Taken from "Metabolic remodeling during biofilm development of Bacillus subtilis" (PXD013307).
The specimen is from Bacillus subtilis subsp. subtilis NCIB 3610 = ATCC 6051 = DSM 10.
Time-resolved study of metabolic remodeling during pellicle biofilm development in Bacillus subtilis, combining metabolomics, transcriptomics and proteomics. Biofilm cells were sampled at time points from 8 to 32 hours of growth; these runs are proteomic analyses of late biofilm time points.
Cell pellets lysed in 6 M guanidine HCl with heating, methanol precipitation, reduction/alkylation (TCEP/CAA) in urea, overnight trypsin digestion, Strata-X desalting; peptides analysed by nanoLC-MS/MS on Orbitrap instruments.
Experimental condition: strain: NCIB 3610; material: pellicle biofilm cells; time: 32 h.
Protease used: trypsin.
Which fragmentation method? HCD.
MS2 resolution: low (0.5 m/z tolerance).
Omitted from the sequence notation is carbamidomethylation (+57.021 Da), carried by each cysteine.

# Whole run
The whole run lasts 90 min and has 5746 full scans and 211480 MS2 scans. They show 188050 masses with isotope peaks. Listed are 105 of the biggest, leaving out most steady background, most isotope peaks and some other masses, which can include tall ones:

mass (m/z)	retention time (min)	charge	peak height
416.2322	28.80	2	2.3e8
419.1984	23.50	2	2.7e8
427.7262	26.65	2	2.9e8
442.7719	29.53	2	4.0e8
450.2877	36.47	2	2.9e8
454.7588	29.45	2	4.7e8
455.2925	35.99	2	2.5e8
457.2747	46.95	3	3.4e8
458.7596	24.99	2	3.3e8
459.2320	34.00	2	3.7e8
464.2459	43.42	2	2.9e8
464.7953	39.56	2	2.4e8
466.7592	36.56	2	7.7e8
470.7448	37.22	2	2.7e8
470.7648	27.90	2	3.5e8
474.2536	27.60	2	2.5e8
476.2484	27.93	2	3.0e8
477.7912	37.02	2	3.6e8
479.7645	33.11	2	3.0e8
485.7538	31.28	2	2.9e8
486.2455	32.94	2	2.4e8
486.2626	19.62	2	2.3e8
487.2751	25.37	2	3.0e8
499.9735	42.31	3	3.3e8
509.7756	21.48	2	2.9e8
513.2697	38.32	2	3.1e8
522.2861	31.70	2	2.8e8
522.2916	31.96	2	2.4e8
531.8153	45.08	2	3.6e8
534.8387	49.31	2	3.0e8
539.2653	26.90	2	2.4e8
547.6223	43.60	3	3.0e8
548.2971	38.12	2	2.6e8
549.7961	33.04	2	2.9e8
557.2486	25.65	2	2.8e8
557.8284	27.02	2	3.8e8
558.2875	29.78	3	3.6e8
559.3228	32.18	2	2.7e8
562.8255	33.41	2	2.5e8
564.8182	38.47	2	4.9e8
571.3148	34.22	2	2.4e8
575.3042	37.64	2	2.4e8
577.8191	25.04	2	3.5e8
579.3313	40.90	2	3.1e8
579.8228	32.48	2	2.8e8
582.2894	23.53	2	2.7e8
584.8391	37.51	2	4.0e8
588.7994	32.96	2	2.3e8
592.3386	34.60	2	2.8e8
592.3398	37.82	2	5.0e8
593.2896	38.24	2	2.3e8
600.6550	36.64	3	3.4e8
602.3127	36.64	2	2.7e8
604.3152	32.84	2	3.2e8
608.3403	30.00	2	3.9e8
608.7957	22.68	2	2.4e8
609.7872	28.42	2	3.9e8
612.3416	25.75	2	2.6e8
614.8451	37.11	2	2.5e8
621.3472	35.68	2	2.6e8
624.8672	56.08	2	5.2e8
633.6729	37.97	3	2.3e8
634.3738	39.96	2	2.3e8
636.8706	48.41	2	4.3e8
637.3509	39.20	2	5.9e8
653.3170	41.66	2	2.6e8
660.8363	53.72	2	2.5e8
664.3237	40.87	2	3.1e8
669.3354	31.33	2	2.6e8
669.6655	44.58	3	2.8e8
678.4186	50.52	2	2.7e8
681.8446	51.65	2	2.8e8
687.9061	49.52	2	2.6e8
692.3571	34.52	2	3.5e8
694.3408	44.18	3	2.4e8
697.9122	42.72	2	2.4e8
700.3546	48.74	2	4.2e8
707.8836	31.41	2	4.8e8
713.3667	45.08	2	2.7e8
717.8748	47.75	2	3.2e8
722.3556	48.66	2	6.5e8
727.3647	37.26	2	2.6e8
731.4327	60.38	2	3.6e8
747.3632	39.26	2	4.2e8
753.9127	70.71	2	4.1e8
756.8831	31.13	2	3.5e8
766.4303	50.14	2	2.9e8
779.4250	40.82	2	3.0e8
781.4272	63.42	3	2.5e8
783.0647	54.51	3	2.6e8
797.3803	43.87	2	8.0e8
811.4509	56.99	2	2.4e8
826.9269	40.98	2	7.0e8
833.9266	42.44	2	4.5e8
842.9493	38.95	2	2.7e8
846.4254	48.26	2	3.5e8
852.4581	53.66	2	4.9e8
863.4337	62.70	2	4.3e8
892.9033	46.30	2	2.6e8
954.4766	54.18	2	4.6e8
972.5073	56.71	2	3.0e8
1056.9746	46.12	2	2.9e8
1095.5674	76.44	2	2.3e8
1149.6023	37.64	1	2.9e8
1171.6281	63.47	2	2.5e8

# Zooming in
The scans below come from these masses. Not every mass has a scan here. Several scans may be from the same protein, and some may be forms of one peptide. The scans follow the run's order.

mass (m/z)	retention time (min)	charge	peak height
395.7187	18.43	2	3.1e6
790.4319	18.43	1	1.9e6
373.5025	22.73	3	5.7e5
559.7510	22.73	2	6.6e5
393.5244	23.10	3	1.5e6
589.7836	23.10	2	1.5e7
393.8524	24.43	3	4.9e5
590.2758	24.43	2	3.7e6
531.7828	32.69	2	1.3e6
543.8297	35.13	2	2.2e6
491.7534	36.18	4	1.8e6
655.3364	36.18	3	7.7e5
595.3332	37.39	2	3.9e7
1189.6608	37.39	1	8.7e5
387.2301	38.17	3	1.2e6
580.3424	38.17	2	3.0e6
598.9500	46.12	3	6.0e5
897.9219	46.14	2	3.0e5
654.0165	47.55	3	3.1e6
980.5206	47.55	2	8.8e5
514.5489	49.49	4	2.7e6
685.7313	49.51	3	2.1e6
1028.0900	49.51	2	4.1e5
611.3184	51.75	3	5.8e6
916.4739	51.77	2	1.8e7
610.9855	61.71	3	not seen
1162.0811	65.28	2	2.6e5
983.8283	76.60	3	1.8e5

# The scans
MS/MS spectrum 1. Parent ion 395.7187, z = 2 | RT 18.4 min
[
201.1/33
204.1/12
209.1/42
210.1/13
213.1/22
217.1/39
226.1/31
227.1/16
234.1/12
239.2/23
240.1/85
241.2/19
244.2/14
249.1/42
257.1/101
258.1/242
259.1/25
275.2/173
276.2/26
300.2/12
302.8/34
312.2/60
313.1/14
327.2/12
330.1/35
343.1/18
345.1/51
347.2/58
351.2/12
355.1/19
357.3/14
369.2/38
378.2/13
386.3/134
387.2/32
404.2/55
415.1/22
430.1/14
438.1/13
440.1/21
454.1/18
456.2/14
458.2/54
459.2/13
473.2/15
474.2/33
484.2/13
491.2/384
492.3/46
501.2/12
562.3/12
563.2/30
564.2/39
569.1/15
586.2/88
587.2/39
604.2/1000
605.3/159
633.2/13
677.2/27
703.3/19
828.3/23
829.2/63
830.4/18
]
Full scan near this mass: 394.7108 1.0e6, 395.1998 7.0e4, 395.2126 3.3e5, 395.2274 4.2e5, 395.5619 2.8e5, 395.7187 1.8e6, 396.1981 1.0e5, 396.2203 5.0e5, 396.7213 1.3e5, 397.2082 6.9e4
Suggested sequence: SVLSEQK, probability 0.90
Interpreted peaks: 257.1 y2-H2O; 258.1 y2-NH3; 275.2 y2; 302.8 y5²⁺; 369.2 b4-H2O; 404.2 y3; 474.2 y4-NH3; 491.2 y4; 492.3 y4 isotope; 586.2 y5-H2O; 604.2 y5; 605.3 y5 isotope

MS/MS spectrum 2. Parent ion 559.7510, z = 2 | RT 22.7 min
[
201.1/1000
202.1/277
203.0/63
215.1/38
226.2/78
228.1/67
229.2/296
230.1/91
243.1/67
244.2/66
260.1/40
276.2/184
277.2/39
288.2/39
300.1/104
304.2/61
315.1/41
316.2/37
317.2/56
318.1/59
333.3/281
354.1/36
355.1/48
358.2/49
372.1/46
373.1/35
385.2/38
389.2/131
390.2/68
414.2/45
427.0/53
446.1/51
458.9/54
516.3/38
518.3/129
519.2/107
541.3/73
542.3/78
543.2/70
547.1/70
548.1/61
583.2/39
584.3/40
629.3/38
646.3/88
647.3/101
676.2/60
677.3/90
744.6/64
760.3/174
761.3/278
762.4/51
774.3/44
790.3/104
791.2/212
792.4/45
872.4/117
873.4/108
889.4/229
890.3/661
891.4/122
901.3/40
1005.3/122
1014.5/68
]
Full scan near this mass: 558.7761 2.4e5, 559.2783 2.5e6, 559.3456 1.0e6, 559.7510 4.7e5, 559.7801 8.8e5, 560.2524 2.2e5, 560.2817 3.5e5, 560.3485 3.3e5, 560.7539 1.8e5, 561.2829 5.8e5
Suggested sequence: SDDAM(ox)HIWK, probability 0.90
Interpreted peaks: 300.1 b3-H2O; 315.1 y2-H2O; 318.1 b3; 333.3 y2; 389.2 b4; 518.3 b5-H2O; 583.2 y4; 1014.5 y8-NH3

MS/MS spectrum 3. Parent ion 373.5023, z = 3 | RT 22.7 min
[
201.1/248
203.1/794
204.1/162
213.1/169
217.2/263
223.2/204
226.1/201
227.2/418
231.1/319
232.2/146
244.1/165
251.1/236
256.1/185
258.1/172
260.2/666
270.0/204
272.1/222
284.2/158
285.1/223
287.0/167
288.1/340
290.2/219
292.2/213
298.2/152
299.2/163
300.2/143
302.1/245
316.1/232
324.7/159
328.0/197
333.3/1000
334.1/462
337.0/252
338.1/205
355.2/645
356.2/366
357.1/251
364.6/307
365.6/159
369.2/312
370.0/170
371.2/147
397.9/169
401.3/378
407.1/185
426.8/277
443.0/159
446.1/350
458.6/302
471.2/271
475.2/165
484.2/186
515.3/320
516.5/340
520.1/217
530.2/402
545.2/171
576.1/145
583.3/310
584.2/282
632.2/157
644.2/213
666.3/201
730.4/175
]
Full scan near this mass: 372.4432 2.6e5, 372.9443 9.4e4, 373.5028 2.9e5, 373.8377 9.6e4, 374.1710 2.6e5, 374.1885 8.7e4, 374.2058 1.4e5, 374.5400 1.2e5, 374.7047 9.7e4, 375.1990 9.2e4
Suggested sequence: SDDAM(ox)HIWK, probability 0.99
Interpreted peaks: 203.1 b2; 292.2 y4²⁺; 333.3 y2; 401.3 y6²⁺; 446.1 y3; 458.6 y7²⁺; 516.5 y8²⁺; 583.3 y4; 730.4 y5

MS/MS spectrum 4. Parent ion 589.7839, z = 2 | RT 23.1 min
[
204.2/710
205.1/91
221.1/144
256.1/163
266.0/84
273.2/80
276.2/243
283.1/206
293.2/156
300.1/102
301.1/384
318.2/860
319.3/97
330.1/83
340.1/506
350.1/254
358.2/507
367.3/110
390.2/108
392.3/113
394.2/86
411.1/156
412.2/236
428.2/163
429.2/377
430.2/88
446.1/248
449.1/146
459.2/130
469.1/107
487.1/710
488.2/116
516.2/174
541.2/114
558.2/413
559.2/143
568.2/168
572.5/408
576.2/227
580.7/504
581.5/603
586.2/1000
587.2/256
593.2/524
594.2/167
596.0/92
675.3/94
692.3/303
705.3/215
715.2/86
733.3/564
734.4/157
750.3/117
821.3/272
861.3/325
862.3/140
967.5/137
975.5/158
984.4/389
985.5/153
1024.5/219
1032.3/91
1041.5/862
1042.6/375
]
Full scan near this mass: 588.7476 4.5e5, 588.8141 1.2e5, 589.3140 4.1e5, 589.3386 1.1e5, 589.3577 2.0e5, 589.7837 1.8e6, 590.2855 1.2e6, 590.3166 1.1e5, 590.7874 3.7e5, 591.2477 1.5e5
Suggested sequence: HGYEVFQNGK, probability 0.99
Interpreted peaks: 204.2 y2; 300.1 y3-H2O; 301.1 y3-NH3; 318.2 y3; 330.1 a3; 340.1 b3-H2O; 358.2 b3; 367.3 b6²⁺; 411.1 y7²⁺; 428.2 y4-H2O; 446.1 y4; 459.2 a4; 469.1 b4-H2O; 487.1 b4; 488.2 b4 isotope; 568.2 b5-H2O; 576.2 y5-NH3; 580.7 parent-H2O²⁺; 586.2 b5; 587.2 b5 isotope; 593.2 y5; 594.2 y5 isotope; 675.3 y6-NH3; 692.3 y6; 705.3 a6; 715.2 b6-H2O; 733.3 b6; 734.4 b6 isotope; 821.3 y7; 861.3 b7; 862.3 b7 isotope; 984.4 y8; 985.5 y8 isotope; 1032.3 b9; 1041.5 y9; 1042.6 y9 isotope

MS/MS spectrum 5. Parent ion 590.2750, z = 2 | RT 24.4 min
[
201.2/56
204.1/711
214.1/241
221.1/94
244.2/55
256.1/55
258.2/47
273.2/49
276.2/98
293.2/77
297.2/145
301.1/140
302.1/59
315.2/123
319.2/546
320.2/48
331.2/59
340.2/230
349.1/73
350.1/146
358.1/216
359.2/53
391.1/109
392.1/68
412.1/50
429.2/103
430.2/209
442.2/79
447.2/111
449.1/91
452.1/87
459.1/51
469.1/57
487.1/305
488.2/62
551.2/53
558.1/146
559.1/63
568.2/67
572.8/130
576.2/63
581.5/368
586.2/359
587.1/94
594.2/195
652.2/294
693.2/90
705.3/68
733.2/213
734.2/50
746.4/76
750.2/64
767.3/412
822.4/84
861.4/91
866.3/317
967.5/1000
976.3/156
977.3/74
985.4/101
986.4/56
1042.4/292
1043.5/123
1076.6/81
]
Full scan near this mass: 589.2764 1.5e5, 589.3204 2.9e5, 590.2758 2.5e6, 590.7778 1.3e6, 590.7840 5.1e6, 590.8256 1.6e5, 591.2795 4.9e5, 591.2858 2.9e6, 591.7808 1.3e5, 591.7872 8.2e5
Compared with scan 4, the neutral mass is about 0.98 Da heavier. Recurring here: scan 4's b3, b4, b5, b6, b7 and y2.
Suggested sequence: HGYEVFQN(deam)GK, probability 0.99
Interpreted peaks: 204.1 y2; 301.1 y3-H2O; 319.2 y3; 340.2 b3-H2O; 358.1 b3; 359.2 b3 isotope; 429.2 y4-H2O; 430.2 y4-NH3; 447.2 y4; 459.1 a4; 469.1 b4-H2O; 487.1 b4; 488.2 b4 isotope; 568.2 b5-H2O; 581.5 parent-H2O²⁺; 586.2 b5; 587.1 b5 isotope; 594.2 y5; 693.2 y6; 705.3 a6; 733.2 b6; 734.2 b6 isotope; 822.4 y7; 861.4 b7; 976.3 b8; 977.3 b8 isotope; 985.4 y8; 986.4 y8 isotope; 1042.4 y9; 1043.5 y9 isotope

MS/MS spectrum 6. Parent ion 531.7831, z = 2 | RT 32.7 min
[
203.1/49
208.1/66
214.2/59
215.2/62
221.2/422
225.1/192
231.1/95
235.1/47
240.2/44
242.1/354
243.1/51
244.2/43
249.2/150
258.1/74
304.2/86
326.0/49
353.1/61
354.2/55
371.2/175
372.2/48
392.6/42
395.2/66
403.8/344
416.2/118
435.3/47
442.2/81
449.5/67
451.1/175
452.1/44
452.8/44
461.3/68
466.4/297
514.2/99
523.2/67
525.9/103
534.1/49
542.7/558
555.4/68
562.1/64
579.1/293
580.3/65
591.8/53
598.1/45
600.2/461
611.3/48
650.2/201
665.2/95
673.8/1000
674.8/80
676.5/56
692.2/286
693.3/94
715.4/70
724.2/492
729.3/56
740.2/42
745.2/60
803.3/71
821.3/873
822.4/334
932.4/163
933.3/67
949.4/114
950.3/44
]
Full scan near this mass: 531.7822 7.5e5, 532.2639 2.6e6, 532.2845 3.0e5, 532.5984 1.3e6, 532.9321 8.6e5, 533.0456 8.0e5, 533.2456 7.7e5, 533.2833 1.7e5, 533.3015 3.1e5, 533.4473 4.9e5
Suggested sequence: LQEIQFER, probability 0.99
Interpreted peaks: 214.2 a2; 225.1 b2-NH3; 242.1 b2; 304.2 y2; 353.1 b3-H2O; 371.2 b3; 372.2 b3 isotope; 451.1 y3; 452.1 y3 isotope; 562.1 y4-NH3; 579.1 y4; 580.3 y4 isotope; 692.2 y5; 693.3 y5 isotope; 803.3 y6-H2O; 821.3 y6; 822.4 y6 isotope; 932.4 y7-NH3; 933.3 y7-NH3 isotope; 949.4 y7; 950.3 y7 isotope

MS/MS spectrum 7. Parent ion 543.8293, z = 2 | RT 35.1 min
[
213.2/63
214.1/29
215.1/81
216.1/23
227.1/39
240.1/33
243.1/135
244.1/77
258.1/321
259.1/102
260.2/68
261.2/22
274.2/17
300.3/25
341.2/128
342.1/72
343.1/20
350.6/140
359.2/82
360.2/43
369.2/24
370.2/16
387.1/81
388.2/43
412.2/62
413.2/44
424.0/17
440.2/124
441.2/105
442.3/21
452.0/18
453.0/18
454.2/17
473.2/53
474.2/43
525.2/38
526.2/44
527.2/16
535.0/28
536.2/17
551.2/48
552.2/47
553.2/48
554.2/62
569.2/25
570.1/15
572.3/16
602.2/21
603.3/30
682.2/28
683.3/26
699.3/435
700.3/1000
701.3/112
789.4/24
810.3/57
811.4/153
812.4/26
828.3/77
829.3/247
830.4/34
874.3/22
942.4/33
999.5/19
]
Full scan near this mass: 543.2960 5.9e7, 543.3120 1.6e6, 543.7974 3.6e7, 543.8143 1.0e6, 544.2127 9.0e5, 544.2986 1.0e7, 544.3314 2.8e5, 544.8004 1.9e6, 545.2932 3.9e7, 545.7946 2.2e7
Suggested sequence: SGLEAIKQIK, probability 0.99
Interpreted peaks: 240.1 b3-H2O; 243.1 y2-NH3; 258.1 b3; 350.6 y6²⁺ or b7²⁺; 359.2 a4; 369.2 b4-H2O; 387.1 b4; 440.2 b5-H2O; 553.2 b6-H2O; 699.3 b7; 700.3 y6; 701.3 y6 isotope; 810.3 b8-NH3; 811.4 y7-H2O; 829.3 y7; 830.4 y7 isotope; 942.4 y8

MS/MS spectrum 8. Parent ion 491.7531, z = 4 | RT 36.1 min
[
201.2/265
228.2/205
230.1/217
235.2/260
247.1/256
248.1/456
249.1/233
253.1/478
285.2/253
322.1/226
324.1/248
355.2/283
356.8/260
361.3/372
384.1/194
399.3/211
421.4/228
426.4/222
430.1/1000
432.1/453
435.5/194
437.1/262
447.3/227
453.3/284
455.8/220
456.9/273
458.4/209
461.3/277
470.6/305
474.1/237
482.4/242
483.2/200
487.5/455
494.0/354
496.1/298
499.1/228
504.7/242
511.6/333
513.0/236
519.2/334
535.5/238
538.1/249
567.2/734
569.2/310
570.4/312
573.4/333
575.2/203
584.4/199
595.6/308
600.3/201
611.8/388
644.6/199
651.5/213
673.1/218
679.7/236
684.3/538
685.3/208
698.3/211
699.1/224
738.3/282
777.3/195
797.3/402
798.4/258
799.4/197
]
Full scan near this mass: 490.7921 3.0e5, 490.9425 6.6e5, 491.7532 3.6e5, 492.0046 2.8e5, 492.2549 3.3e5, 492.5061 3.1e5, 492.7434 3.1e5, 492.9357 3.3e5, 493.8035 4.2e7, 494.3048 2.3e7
Suggested sequence: MDHDKLEANLLDHALTK, probability 0.99
Interpreted peaks: 247.1 b2; 248.1 y2; 285.2 y5²⁺; 361.3 y3; 384.1 b3; 399.3 y7²⁺; 432.1 y4; 455.8 y8²⁺; 470.6 b8²⁺; 487.5 parent-H2O⁴⁺; 499.1 b4; 511.6 b13³⁺; 513.0 y9²⁺; 569.2 y5; 584.4 b10²⁺; 611.8 y16³⁺; 684.3 y6; 685.3 y6 isotope; 698.3 b12²⁺; 797.3 y7; 798.4 y7 isotope

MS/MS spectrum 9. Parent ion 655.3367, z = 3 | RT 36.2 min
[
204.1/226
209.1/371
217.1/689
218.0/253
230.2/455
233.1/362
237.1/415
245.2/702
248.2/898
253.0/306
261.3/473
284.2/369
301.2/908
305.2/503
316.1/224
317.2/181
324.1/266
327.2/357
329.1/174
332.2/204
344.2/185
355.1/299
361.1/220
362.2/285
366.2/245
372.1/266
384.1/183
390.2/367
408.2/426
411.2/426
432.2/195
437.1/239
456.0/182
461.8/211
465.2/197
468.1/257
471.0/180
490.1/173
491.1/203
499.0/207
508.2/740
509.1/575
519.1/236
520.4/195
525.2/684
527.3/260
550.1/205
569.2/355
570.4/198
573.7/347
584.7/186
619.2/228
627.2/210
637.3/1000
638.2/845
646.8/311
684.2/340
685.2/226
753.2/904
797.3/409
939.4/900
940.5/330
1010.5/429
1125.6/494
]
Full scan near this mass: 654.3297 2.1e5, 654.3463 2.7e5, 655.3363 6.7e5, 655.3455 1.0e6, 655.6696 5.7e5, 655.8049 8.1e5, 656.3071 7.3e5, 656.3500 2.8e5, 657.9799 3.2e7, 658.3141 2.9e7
Same neutral mass as scan 8, in a different charge state and at about the same time. Shared peaks include scan 8's b10²⁺, y2, y3, y4, y5, y6, y7 and y8²⁺.
Suggested sequence: MDHDKLEANLLDHALTK, probability 0.99
Interpreted peaks: 248.2 y2; 344.2 y3-NH3; 361.1 y3; 366.2 b3-H2O or y10³⁺; 384.1 b3; 390.2 b10³⁺; 432.2 y4; 456.0 y8²⁺; 461.8 b8-H2O²⁺; 471.0 b8²⁺; 499.0 b4; 569.2 y5; 584.7 b10²⁺; 627.2 b5; 684.2 y6; 797.3 y7

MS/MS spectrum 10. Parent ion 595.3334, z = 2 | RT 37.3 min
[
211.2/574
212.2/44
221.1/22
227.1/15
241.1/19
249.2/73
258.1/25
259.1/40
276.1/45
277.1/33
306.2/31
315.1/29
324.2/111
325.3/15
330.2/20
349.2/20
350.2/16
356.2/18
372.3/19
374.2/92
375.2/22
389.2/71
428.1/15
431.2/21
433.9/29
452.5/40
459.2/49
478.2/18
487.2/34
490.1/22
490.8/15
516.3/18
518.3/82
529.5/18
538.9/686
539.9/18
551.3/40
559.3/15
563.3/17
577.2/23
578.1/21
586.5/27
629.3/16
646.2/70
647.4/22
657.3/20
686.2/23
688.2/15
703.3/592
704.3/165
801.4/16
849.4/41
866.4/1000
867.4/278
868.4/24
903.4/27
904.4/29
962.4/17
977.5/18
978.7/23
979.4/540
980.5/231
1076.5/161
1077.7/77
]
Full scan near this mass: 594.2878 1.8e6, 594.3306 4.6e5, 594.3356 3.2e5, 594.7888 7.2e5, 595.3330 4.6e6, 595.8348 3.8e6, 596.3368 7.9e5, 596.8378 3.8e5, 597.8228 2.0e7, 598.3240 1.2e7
Suggested sequence: LPLYGQELTR, probability 0.99
Interpreted peaks: 211.2 b2; 258.1 y2-H2O; 259.1 y2-NH3; 276.1 y2; 306.2 b3-H2O; 324.2 b3; 389.2 y3; 459.2 a4; 487.2 b4; 518.3 y4; 538.9 y9²⁺; 703.3 y6; 704.3 y6 isotope; 801.4 b7; 849.4 y7-NH3; 866.4 y7; 867.4 y7 isotope; 979.4 y8; 980.5 y8 isotope; 1076.5 y9; 1077.7 y9 isotope

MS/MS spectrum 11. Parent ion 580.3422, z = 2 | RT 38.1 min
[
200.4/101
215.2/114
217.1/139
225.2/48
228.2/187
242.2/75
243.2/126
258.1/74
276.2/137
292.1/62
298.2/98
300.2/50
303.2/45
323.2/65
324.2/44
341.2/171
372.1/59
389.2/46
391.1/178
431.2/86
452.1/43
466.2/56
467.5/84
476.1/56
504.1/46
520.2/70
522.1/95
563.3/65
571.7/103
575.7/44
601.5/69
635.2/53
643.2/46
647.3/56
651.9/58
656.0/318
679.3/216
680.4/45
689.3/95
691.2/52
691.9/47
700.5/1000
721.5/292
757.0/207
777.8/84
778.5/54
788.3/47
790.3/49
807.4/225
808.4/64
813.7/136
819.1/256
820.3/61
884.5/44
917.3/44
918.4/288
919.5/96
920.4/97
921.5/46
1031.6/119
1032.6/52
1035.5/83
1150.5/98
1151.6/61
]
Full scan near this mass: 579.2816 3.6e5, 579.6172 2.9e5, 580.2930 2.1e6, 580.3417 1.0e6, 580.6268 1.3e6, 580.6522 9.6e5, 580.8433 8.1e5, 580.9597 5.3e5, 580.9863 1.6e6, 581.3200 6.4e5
Suggested sequence: KLVGLEMIEK, probability 0.99
Interpreted peaks: 225.2 b2-NH3; 242.2 b2; 258.1 y2-H2O; 276.2 y2; 323.2 b3-H2O; 341.2 b3; 372.1 y3-NH3; 389.2 y3; 520.2 y4; 884.5 b8; 918.4 y8; 919.5 y8 isotope; 1031.6 y9; 1032.6 y9 isotope

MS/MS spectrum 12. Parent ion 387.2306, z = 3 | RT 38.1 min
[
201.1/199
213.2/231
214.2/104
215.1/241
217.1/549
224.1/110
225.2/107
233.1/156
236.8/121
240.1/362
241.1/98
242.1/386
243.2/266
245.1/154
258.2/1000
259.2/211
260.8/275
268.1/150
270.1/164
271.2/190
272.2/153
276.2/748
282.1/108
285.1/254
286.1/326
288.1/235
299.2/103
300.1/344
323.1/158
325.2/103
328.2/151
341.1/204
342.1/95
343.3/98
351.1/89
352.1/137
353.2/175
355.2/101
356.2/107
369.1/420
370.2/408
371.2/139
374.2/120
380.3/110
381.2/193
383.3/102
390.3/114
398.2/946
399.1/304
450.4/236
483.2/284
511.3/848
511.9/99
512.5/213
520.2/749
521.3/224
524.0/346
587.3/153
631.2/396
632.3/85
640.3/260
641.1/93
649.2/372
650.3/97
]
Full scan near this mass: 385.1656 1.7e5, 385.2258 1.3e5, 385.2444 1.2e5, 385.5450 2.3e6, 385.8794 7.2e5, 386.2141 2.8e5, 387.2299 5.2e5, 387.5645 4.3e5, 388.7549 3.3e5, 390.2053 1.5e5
Same neutral mass as scan 11, in a different charge state and at about the same time. Recurring here: that scan's b2, b3, y2 and y4.
Suggested sequence: KLVGLEMIEK, probability 0.98
Interpreted peaks: 224.1 b2-H2O; 242.1 b2; 276.2 y2; 325.2 y5²⁺; 341.1 b3; 398.2 b4; 399.1 b4 isotope; 511.3 b5; 520.2 y4; 521.3 y4 isotope; 640.3 b6; 641.1 b6 isotope; 649.2 y5; 650.3 y5 isotope

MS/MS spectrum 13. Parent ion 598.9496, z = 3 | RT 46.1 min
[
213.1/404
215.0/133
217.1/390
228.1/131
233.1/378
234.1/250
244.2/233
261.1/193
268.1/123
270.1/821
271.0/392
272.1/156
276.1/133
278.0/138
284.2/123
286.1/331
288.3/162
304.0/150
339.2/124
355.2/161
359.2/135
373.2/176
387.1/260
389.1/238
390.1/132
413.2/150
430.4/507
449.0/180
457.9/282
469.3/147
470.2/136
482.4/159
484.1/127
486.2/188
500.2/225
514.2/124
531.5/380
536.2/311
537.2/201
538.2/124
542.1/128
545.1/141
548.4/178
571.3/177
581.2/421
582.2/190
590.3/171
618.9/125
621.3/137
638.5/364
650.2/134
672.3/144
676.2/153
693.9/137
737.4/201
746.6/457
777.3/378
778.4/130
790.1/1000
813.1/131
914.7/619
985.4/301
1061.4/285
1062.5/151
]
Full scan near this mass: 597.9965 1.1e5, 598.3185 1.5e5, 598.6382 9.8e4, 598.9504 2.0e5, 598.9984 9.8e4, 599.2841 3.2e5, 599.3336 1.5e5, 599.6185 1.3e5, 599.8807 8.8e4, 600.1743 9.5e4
Suggested sequence: DTSSETLFHTMDAAIR, probability 0.99
Interpreted peaks: 217.1 b2; 276.1 a3; 286.1 b3-H2O; 288.3 y2; 304.0 b3; 359.2 y3; 373.2 b4-H2O; 430.4 y4; 457.9 y8²⁺; 469.3 y12³⁺; 531.5 y9²⁺; 621.3 b6; 638.5 y11²⁺; 676.2 y6; 746.6 y13²⁺; 777.3 y7; 778.4 y7 isotope; 790.1 y14²⁺; 914.7 y8; 1061.4 y9; 1062.5 y9 isotope

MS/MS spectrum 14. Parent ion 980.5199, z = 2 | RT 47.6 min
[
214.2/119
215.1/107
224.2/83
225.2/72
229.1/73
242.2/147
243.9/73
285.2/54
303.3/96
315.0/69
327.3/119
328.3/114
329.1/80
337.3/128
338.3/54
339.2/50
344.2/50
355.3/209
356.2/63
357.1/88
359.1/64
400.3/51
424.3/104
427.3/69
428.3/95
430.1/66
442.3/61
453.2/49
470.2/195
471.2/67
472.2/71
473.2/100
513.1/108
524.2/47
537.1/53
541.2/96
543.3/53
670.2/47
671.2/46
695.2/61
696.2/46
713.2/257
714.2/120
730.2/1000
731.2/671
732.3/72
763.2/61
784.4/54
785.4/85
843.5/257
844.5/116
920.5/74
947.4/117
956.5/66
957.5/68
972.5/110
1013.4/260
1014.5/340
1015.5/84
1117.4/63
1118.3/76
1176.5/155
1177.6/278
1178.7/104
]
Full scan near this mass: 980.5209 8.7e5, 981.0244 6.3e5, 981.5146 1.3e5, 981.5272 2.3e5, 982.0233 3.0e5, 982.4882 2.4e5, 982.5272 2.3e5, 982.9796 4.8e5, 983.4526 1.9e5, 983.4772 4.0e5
Suggested sequence: KIIDAGDAYGLIPCGLGAR, probability 0.99
Interpreted peaks: 214.2 a2; 224.2 b2-H2O; 229.1 y2-NH3; 242.2 b2; 285.2 y3-H2O; 303.3 y3; 327.3 a3; 337.3 b3-H2O; 355.3 b3; 356.2 b3 isotope; 442.3 a4; 453.2 b4-NH3; 470.2 b4; 471.2 b4 isotope; 473.2 y5; 513.1 a5; 524.2 b5-NH3; 541.2 b5; 695.2 b7-H2O; 713.2 b7 or y7-NH3; 730.2 y7; 784.4 b8; 843.5 y8; 844.5 y8 isotope; 947.4 b9; 956.5 y9; 1013.4 y10; 1117.4 b11; 1176.5 y11

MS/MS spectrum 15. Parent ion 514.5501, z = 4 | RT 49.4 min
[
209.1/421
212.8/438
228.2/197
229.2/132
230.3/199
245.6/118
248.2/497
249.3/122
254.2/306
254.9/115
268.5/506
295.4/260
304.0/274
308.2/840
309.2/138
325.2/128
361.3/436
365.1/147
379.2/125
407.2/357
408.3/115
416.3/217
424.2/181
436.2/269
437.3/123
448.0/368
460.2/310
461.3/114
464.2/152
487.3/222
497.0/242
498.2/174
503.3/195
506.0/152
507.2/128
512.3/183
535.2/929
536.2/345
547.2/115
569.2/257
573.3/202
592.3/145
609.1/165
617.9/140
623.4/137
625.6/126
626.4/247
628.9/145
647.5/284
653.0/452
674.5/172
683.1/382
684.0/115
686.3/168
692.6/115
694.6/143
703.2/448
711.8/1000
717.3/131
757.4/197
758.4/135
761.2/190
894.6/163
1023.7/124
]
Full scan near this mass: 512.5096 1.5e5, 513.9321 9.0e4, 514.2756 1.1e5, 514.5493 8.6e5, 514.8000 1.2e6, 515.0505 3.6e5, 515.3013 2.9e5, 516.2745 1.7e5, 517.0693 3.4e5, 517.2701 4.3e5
Suggested sequence: VAHVQVGNNLEHALLVLTK, probability 0.99
Interpreted peaks: 248.2 y2; 268.5 b5²⁺; 308.2 b3; 361.3 y3; 407.2 b4; 408.3 b4 isotope; 448.0 y8²⁺; 460.2 y4 or b9²⁺; 512.3 y9²⁺; 535.2 b5; 536.2 b5 isotope; 569.2 y10²⁺; 573.3 y5; 626.4 y11²⁺; 653.0 y18³⁺; 683.1 y12²⁺; 686.3 y6; 711.8 y13²⁺; 757.4 y7; 761.2 y14²⁺; 894.6 y8; 1023.7 y9

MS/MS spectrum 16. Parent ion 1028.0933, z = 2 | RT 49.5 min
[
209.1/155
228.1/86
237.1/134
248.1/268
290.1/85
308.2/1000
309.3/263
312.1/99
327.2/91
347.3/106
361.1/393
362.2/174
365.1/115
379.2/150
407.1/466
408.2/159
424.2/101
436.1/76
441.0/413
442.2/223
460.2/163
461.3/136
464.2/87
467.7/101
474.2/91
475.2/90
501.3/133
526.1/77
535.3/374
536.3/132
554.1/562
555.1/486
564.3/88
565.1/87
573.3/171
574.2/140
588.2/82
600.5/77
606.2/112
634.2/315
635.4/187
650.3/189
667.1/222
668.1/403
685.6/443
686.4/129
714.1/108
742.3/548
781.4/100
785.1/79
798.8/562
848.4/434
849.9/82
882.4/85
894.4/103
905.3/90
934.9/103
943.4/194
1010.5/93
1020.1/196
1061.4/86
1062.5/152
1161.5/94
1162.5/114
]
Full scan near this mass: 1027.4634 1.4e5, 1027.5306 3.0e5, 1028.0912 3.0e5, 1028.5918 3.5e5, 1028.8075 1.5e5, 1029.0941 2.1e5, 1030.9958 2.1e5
The same neutral mass as scan 15, in a different charge state and at about the same time. Recurring here: that scan's b3, b4, b5, y2, y3, y5 and y8.
Suggested sequence: VAHVQVGNNLEHALLVLTK, probability 0.99
Interpreted peaks: 248.1 y2; 290.1 b3-H2O; 308.2 b3; 361.1 y3; 379.2 a4; 407.1 b4; 408.2 b4 isotope; 460.2 y4; 535.3 b5; 536.3 b5 isotope; 573.3 y5; 606.2 a6; 634.2 b6; 685.6 b13²⁺; 894.4 y8; 1161.5 b11

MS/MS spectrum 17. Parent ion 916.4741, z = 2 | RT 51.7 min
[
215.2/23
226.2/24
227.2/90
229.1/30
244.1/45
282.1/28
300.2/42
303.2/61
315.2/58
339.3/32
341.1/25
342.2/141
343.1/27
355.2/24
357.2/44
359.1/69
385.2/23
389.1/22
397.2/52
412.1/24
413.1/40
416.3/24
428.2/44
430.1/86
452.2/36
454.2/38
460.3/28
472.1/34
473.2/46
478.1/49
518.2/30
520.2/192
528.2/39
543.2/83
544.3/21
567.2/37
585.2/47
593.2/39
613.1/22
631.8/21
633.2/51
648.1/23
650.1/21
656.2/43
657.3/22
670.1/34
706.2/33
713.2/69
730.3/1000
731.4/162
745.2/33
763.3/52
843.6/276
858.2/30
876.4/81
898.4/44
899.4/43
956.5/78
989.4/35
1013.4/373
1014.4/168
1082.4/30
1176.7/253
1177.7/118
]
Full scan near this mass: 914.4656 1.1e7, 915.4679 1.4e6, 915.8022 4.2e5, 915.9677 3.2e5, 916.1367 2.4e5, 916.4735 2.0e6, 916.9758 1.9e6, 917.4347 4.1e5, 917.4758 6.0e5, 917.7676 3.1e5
Compared with scan 14, the neutral mass is about 128.09 Da lighter. The peaks in common include scan 14's y3, y5, y7, y8, y9, y10 and y11. Moved by the same mass: that scan's b3 to 227.2 (b2 here), b4 to 342.2 (b3 here), b5 to 413.1 (b4 here), b8 to 656.2 (b7 here), b11 to 989.4 (b10 here).
Suggested sequence: IIDAGDAYGLIPCGLGAR, probability 0.99
Interpreted peaks: 227.2 b2; 229.1 y2-NH3; 303.2 y3; 342.2 b3; 385.2 a4; 413.1 b4; 416.3 y4; 452.2 b5-H2O; 473.2 y5; 567.2 b6-H2O; 585.2 b6; 633.2 y6; 656.2 b7; 657.3 b7 isotope; 730.3 y7; 731.4 y7 isotope; 843.6 y8; 876.4 b9; 956.5 y9; 989.4 b10; 1013.4 y10; 1014.4 y10 isotope; 1176.7 y11; 1177.7 y11 isotope

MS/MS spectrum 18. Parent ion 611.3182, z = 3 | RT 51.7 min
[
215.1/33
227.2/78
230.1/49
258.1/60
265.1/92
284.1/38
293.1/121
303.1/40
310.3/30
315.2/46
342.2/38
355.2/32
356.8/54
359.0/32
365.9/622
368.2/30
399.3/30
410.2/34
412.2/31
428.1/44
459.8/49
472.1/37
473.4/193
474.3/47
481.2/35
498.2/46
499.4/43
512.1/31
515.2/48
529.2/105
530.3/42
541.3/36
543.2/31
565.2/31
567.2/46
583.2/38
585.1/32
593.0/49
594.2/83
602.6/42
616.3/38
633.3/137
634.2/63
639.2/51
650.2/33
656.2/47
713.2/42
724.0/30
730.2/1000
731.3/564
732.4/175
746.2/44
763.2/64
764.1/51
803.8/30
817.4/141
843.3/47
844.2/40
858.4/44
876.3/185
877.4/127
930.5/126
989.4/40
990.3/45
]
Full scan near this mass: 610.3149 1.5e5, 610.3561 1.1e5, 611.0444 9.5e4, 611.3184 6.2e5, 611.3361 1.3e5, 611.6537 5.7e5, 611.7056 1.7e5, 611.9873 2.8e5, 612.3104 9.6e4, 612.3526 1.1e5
The same neutral mass as scan 17, in a different charge state and at about the same time. Shared peaks include that scan's b7, b9, b10, y3, y5, y6, y7 and y8.
Suggested sequence: IIDAGDAYGLIPCGLGAR, probability 0.99
Interpreted peaks: 227.2 b2; 293.1 b6²⁺; 303.1 y3; 342.2 b3; 365.9 y7²⁺; 473.4 y5; 474.3 y5 isotope; 567.2 b6-H2O; 633.3 y6; 634.2 y6 isotope; 656.2 b7; 730.2 y7; 731.3 y7 isotope; 843.3 y8; 876.3 b9; 877.4 b9 isotope; 989.4 b10

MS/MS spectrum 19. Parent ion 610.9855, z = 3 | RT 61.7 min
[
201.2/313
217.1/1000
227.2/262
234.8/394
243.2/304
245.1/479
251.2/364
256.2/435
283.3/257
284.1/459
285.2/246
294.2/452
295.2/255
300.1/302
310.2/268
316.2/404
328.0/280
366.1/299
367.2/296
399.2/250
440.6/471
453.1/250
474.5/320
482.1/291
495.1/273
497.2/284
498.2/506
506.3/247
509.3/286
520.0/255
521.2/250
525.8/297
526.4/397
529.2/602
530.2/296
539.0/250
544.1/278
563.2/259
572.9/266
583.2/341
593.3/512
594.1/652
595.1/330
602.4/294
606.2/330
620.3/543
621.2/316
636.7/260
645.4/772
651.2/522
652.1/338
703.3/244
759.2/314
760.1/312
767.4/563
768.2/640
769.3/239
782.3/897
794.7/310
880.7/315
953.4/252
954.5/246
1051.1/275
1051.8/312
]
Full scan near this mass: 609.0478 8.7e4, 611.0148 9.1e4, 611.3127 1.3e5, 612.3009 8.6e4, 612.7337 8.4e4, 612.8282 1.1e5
Suggested sequence: unassigned

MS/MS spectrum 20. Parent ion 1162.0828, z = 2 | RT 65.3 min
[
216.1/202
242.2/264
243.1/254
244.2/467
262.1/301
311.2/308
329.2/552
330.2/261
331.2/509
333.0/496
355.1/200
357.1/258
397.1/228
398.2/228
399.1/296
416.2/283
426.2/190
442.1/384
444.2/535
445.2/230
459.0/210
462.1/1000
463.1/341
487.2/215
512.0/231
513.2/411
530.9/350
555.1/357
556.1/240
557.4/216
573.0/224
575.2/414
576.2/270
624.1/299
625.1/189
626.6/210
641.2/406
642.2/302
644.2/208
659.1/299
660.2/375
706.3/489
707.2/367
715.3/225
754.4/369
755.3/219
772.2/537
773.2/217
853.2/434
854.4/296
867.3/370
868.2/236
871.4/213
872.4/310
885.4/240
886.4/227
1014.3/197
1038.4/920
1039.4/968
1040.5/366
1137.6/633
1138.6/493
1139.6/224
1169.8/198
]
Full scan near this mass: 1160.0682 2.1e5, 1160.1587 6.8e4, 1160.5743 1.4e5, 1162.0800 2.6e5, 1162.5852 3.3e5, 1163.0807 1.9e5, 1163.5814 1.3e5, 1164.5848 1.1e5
Suggested sequence: SLQSDQLLEATVGQFMIEADK, probability 0.99
Interpreted peaks: 262.1 y2; 333.0 y3; 399.1 b4-NH3; 462.1 y4; 463.1 y4 isotope; 575.2 y5; 641.2 b6-H2O; 659.1 b6; 706.3 y6; 772.2 b7; 773.2 b7 isotope; 853.2 y7; 867.3 b8-H2O; 885.4 b8; 1014.3 b9; 1038.4 y9; 1137.6 y10; 1138.6 y10 isotope

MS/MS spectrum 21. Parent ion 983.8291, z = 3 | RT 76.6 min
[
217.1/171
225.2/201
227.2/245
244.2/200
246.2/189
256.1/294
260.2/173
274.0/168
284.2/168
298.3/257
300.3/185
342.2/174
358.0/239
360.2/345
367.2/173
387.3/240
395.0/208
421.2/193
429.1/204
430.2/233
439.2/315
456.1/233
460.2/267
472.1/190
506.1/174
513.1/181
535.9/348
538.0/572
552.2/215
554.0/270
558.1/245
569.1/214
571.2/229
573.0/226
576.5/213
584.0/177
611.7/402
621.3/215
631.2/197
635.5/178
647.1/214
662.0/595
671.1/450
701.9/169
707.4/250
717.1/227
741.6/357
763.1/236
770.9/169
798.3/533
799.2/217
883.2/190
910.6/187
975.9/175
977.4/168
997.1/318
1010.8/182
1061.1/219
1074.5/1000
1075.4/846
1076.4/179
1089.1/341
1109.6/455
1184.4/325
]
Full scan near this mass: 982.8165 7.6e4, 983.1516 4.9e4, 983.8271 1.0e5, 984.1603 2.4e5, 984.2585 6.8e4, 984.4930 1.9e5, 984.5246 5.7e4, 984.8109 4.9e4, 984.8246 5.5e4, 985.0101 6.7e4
Suggested sequence: LADELEPDIILMDLYMPEMSGLEAIK, probability 0.99
Interpreted peaks: 260.2 y2; 300.3 b3; 429.1 b4; 460.2 y4; 538.0 y10²⁺; 671.1 b6; 741.6 y13²⁺; 883.2 b8; 977.4 y9 or y17²⁺; 1074.5 y10; 1075.4 y10 isotope; 1109.6 b10

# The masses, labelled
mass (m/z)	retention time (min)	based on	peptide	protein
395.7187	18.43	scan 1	SVLSEQK	gcvT
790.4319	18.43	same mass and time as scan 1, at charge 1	SVLSEQK	gcvT
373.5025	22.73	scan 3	SDDAM(ox)HIWK	gcvT
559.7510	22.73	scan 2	SDDAM(ox)HIWK	gcvT
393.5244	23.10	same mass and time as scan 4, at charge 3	HGYEVFQNGK	gcvT
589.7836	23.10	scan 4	HGYEVFQNGK	gcvT
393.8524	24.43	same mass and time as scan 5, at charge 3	HGYEVFQN(deam)GK	gcvT
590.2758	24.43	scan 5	HGYEVFQN(deam)GK	gcvT
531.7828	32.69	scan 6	LQEIQFER	ydfI
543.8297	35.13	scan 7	SGLEAIKQIK	ydfI
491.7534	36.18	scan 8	MDHDKLEANLLDHALTK	ywhA
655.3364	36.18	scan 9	MDHDKLEANLLDHALTK	ywhA
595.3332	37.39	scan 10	LPLYGQELTR	gcvT
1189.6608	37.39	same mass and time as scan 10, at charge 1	LPLYGQELTR	gcvT
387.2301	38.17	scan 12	KLVGLEMIEK	gcvT
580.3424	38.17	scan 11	KLVGLEMIEK	gcvT
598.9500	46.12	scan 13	DTSSETLFHTMDAAIR	ydfI
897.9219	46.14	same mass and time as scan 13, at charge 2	DTSSETLFHTMDAAIR	ydfI
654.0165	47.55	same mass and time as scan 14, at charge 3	KIIDAGDAYGLIPCGLGAR	gcvT
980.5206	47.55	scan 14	KIIDAGDAYGLIPCGLGAR	gcvT
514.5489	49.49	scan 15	VAHVQVGNNLEHALLVLTK	darB
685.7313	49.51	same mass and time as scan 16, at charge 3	VAHVQVGNNLEHALLVLTK	darB
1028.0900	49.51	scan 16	VAHVQVGNNLEHALLVLTK	darB
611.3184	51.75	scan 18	IIDAGDAYGLIPCGLGAR	gcvT
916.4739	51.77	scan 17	IIDAGDAYGLIPCGLGAR	gcvT
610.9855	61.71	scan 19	unassigned	-
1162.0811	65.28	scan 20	SLQSDQLLEATVGQFMIEADK	darB
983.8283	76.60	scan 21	LADELEPDIILMDLYMPEMSGLEAIK	ydfI

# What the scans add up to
- Scans 1, 2, 3, 4, 5, 10, 11, 12, 14, 17 and 18: 7 peptides of Aminomethyltransferase (gcvT, P54378). These scans cover residues 201-228, 237-246, 271-277, 284-293 and 298-307 of its 362 residues.
- Scans 6, 7, 13 and 21: 4 peptides of Transcriptional regulatory protein YdfI (ydfI, P96686). These scans cover residues 42-70, 104-119 and 132-139 of its 213 residues.
- Scans 15, 16 and 20: 2 peptides of Cyclic di-AMP receptor B (darB, O31698). These scans cover residues 3-42 of its 147 residues.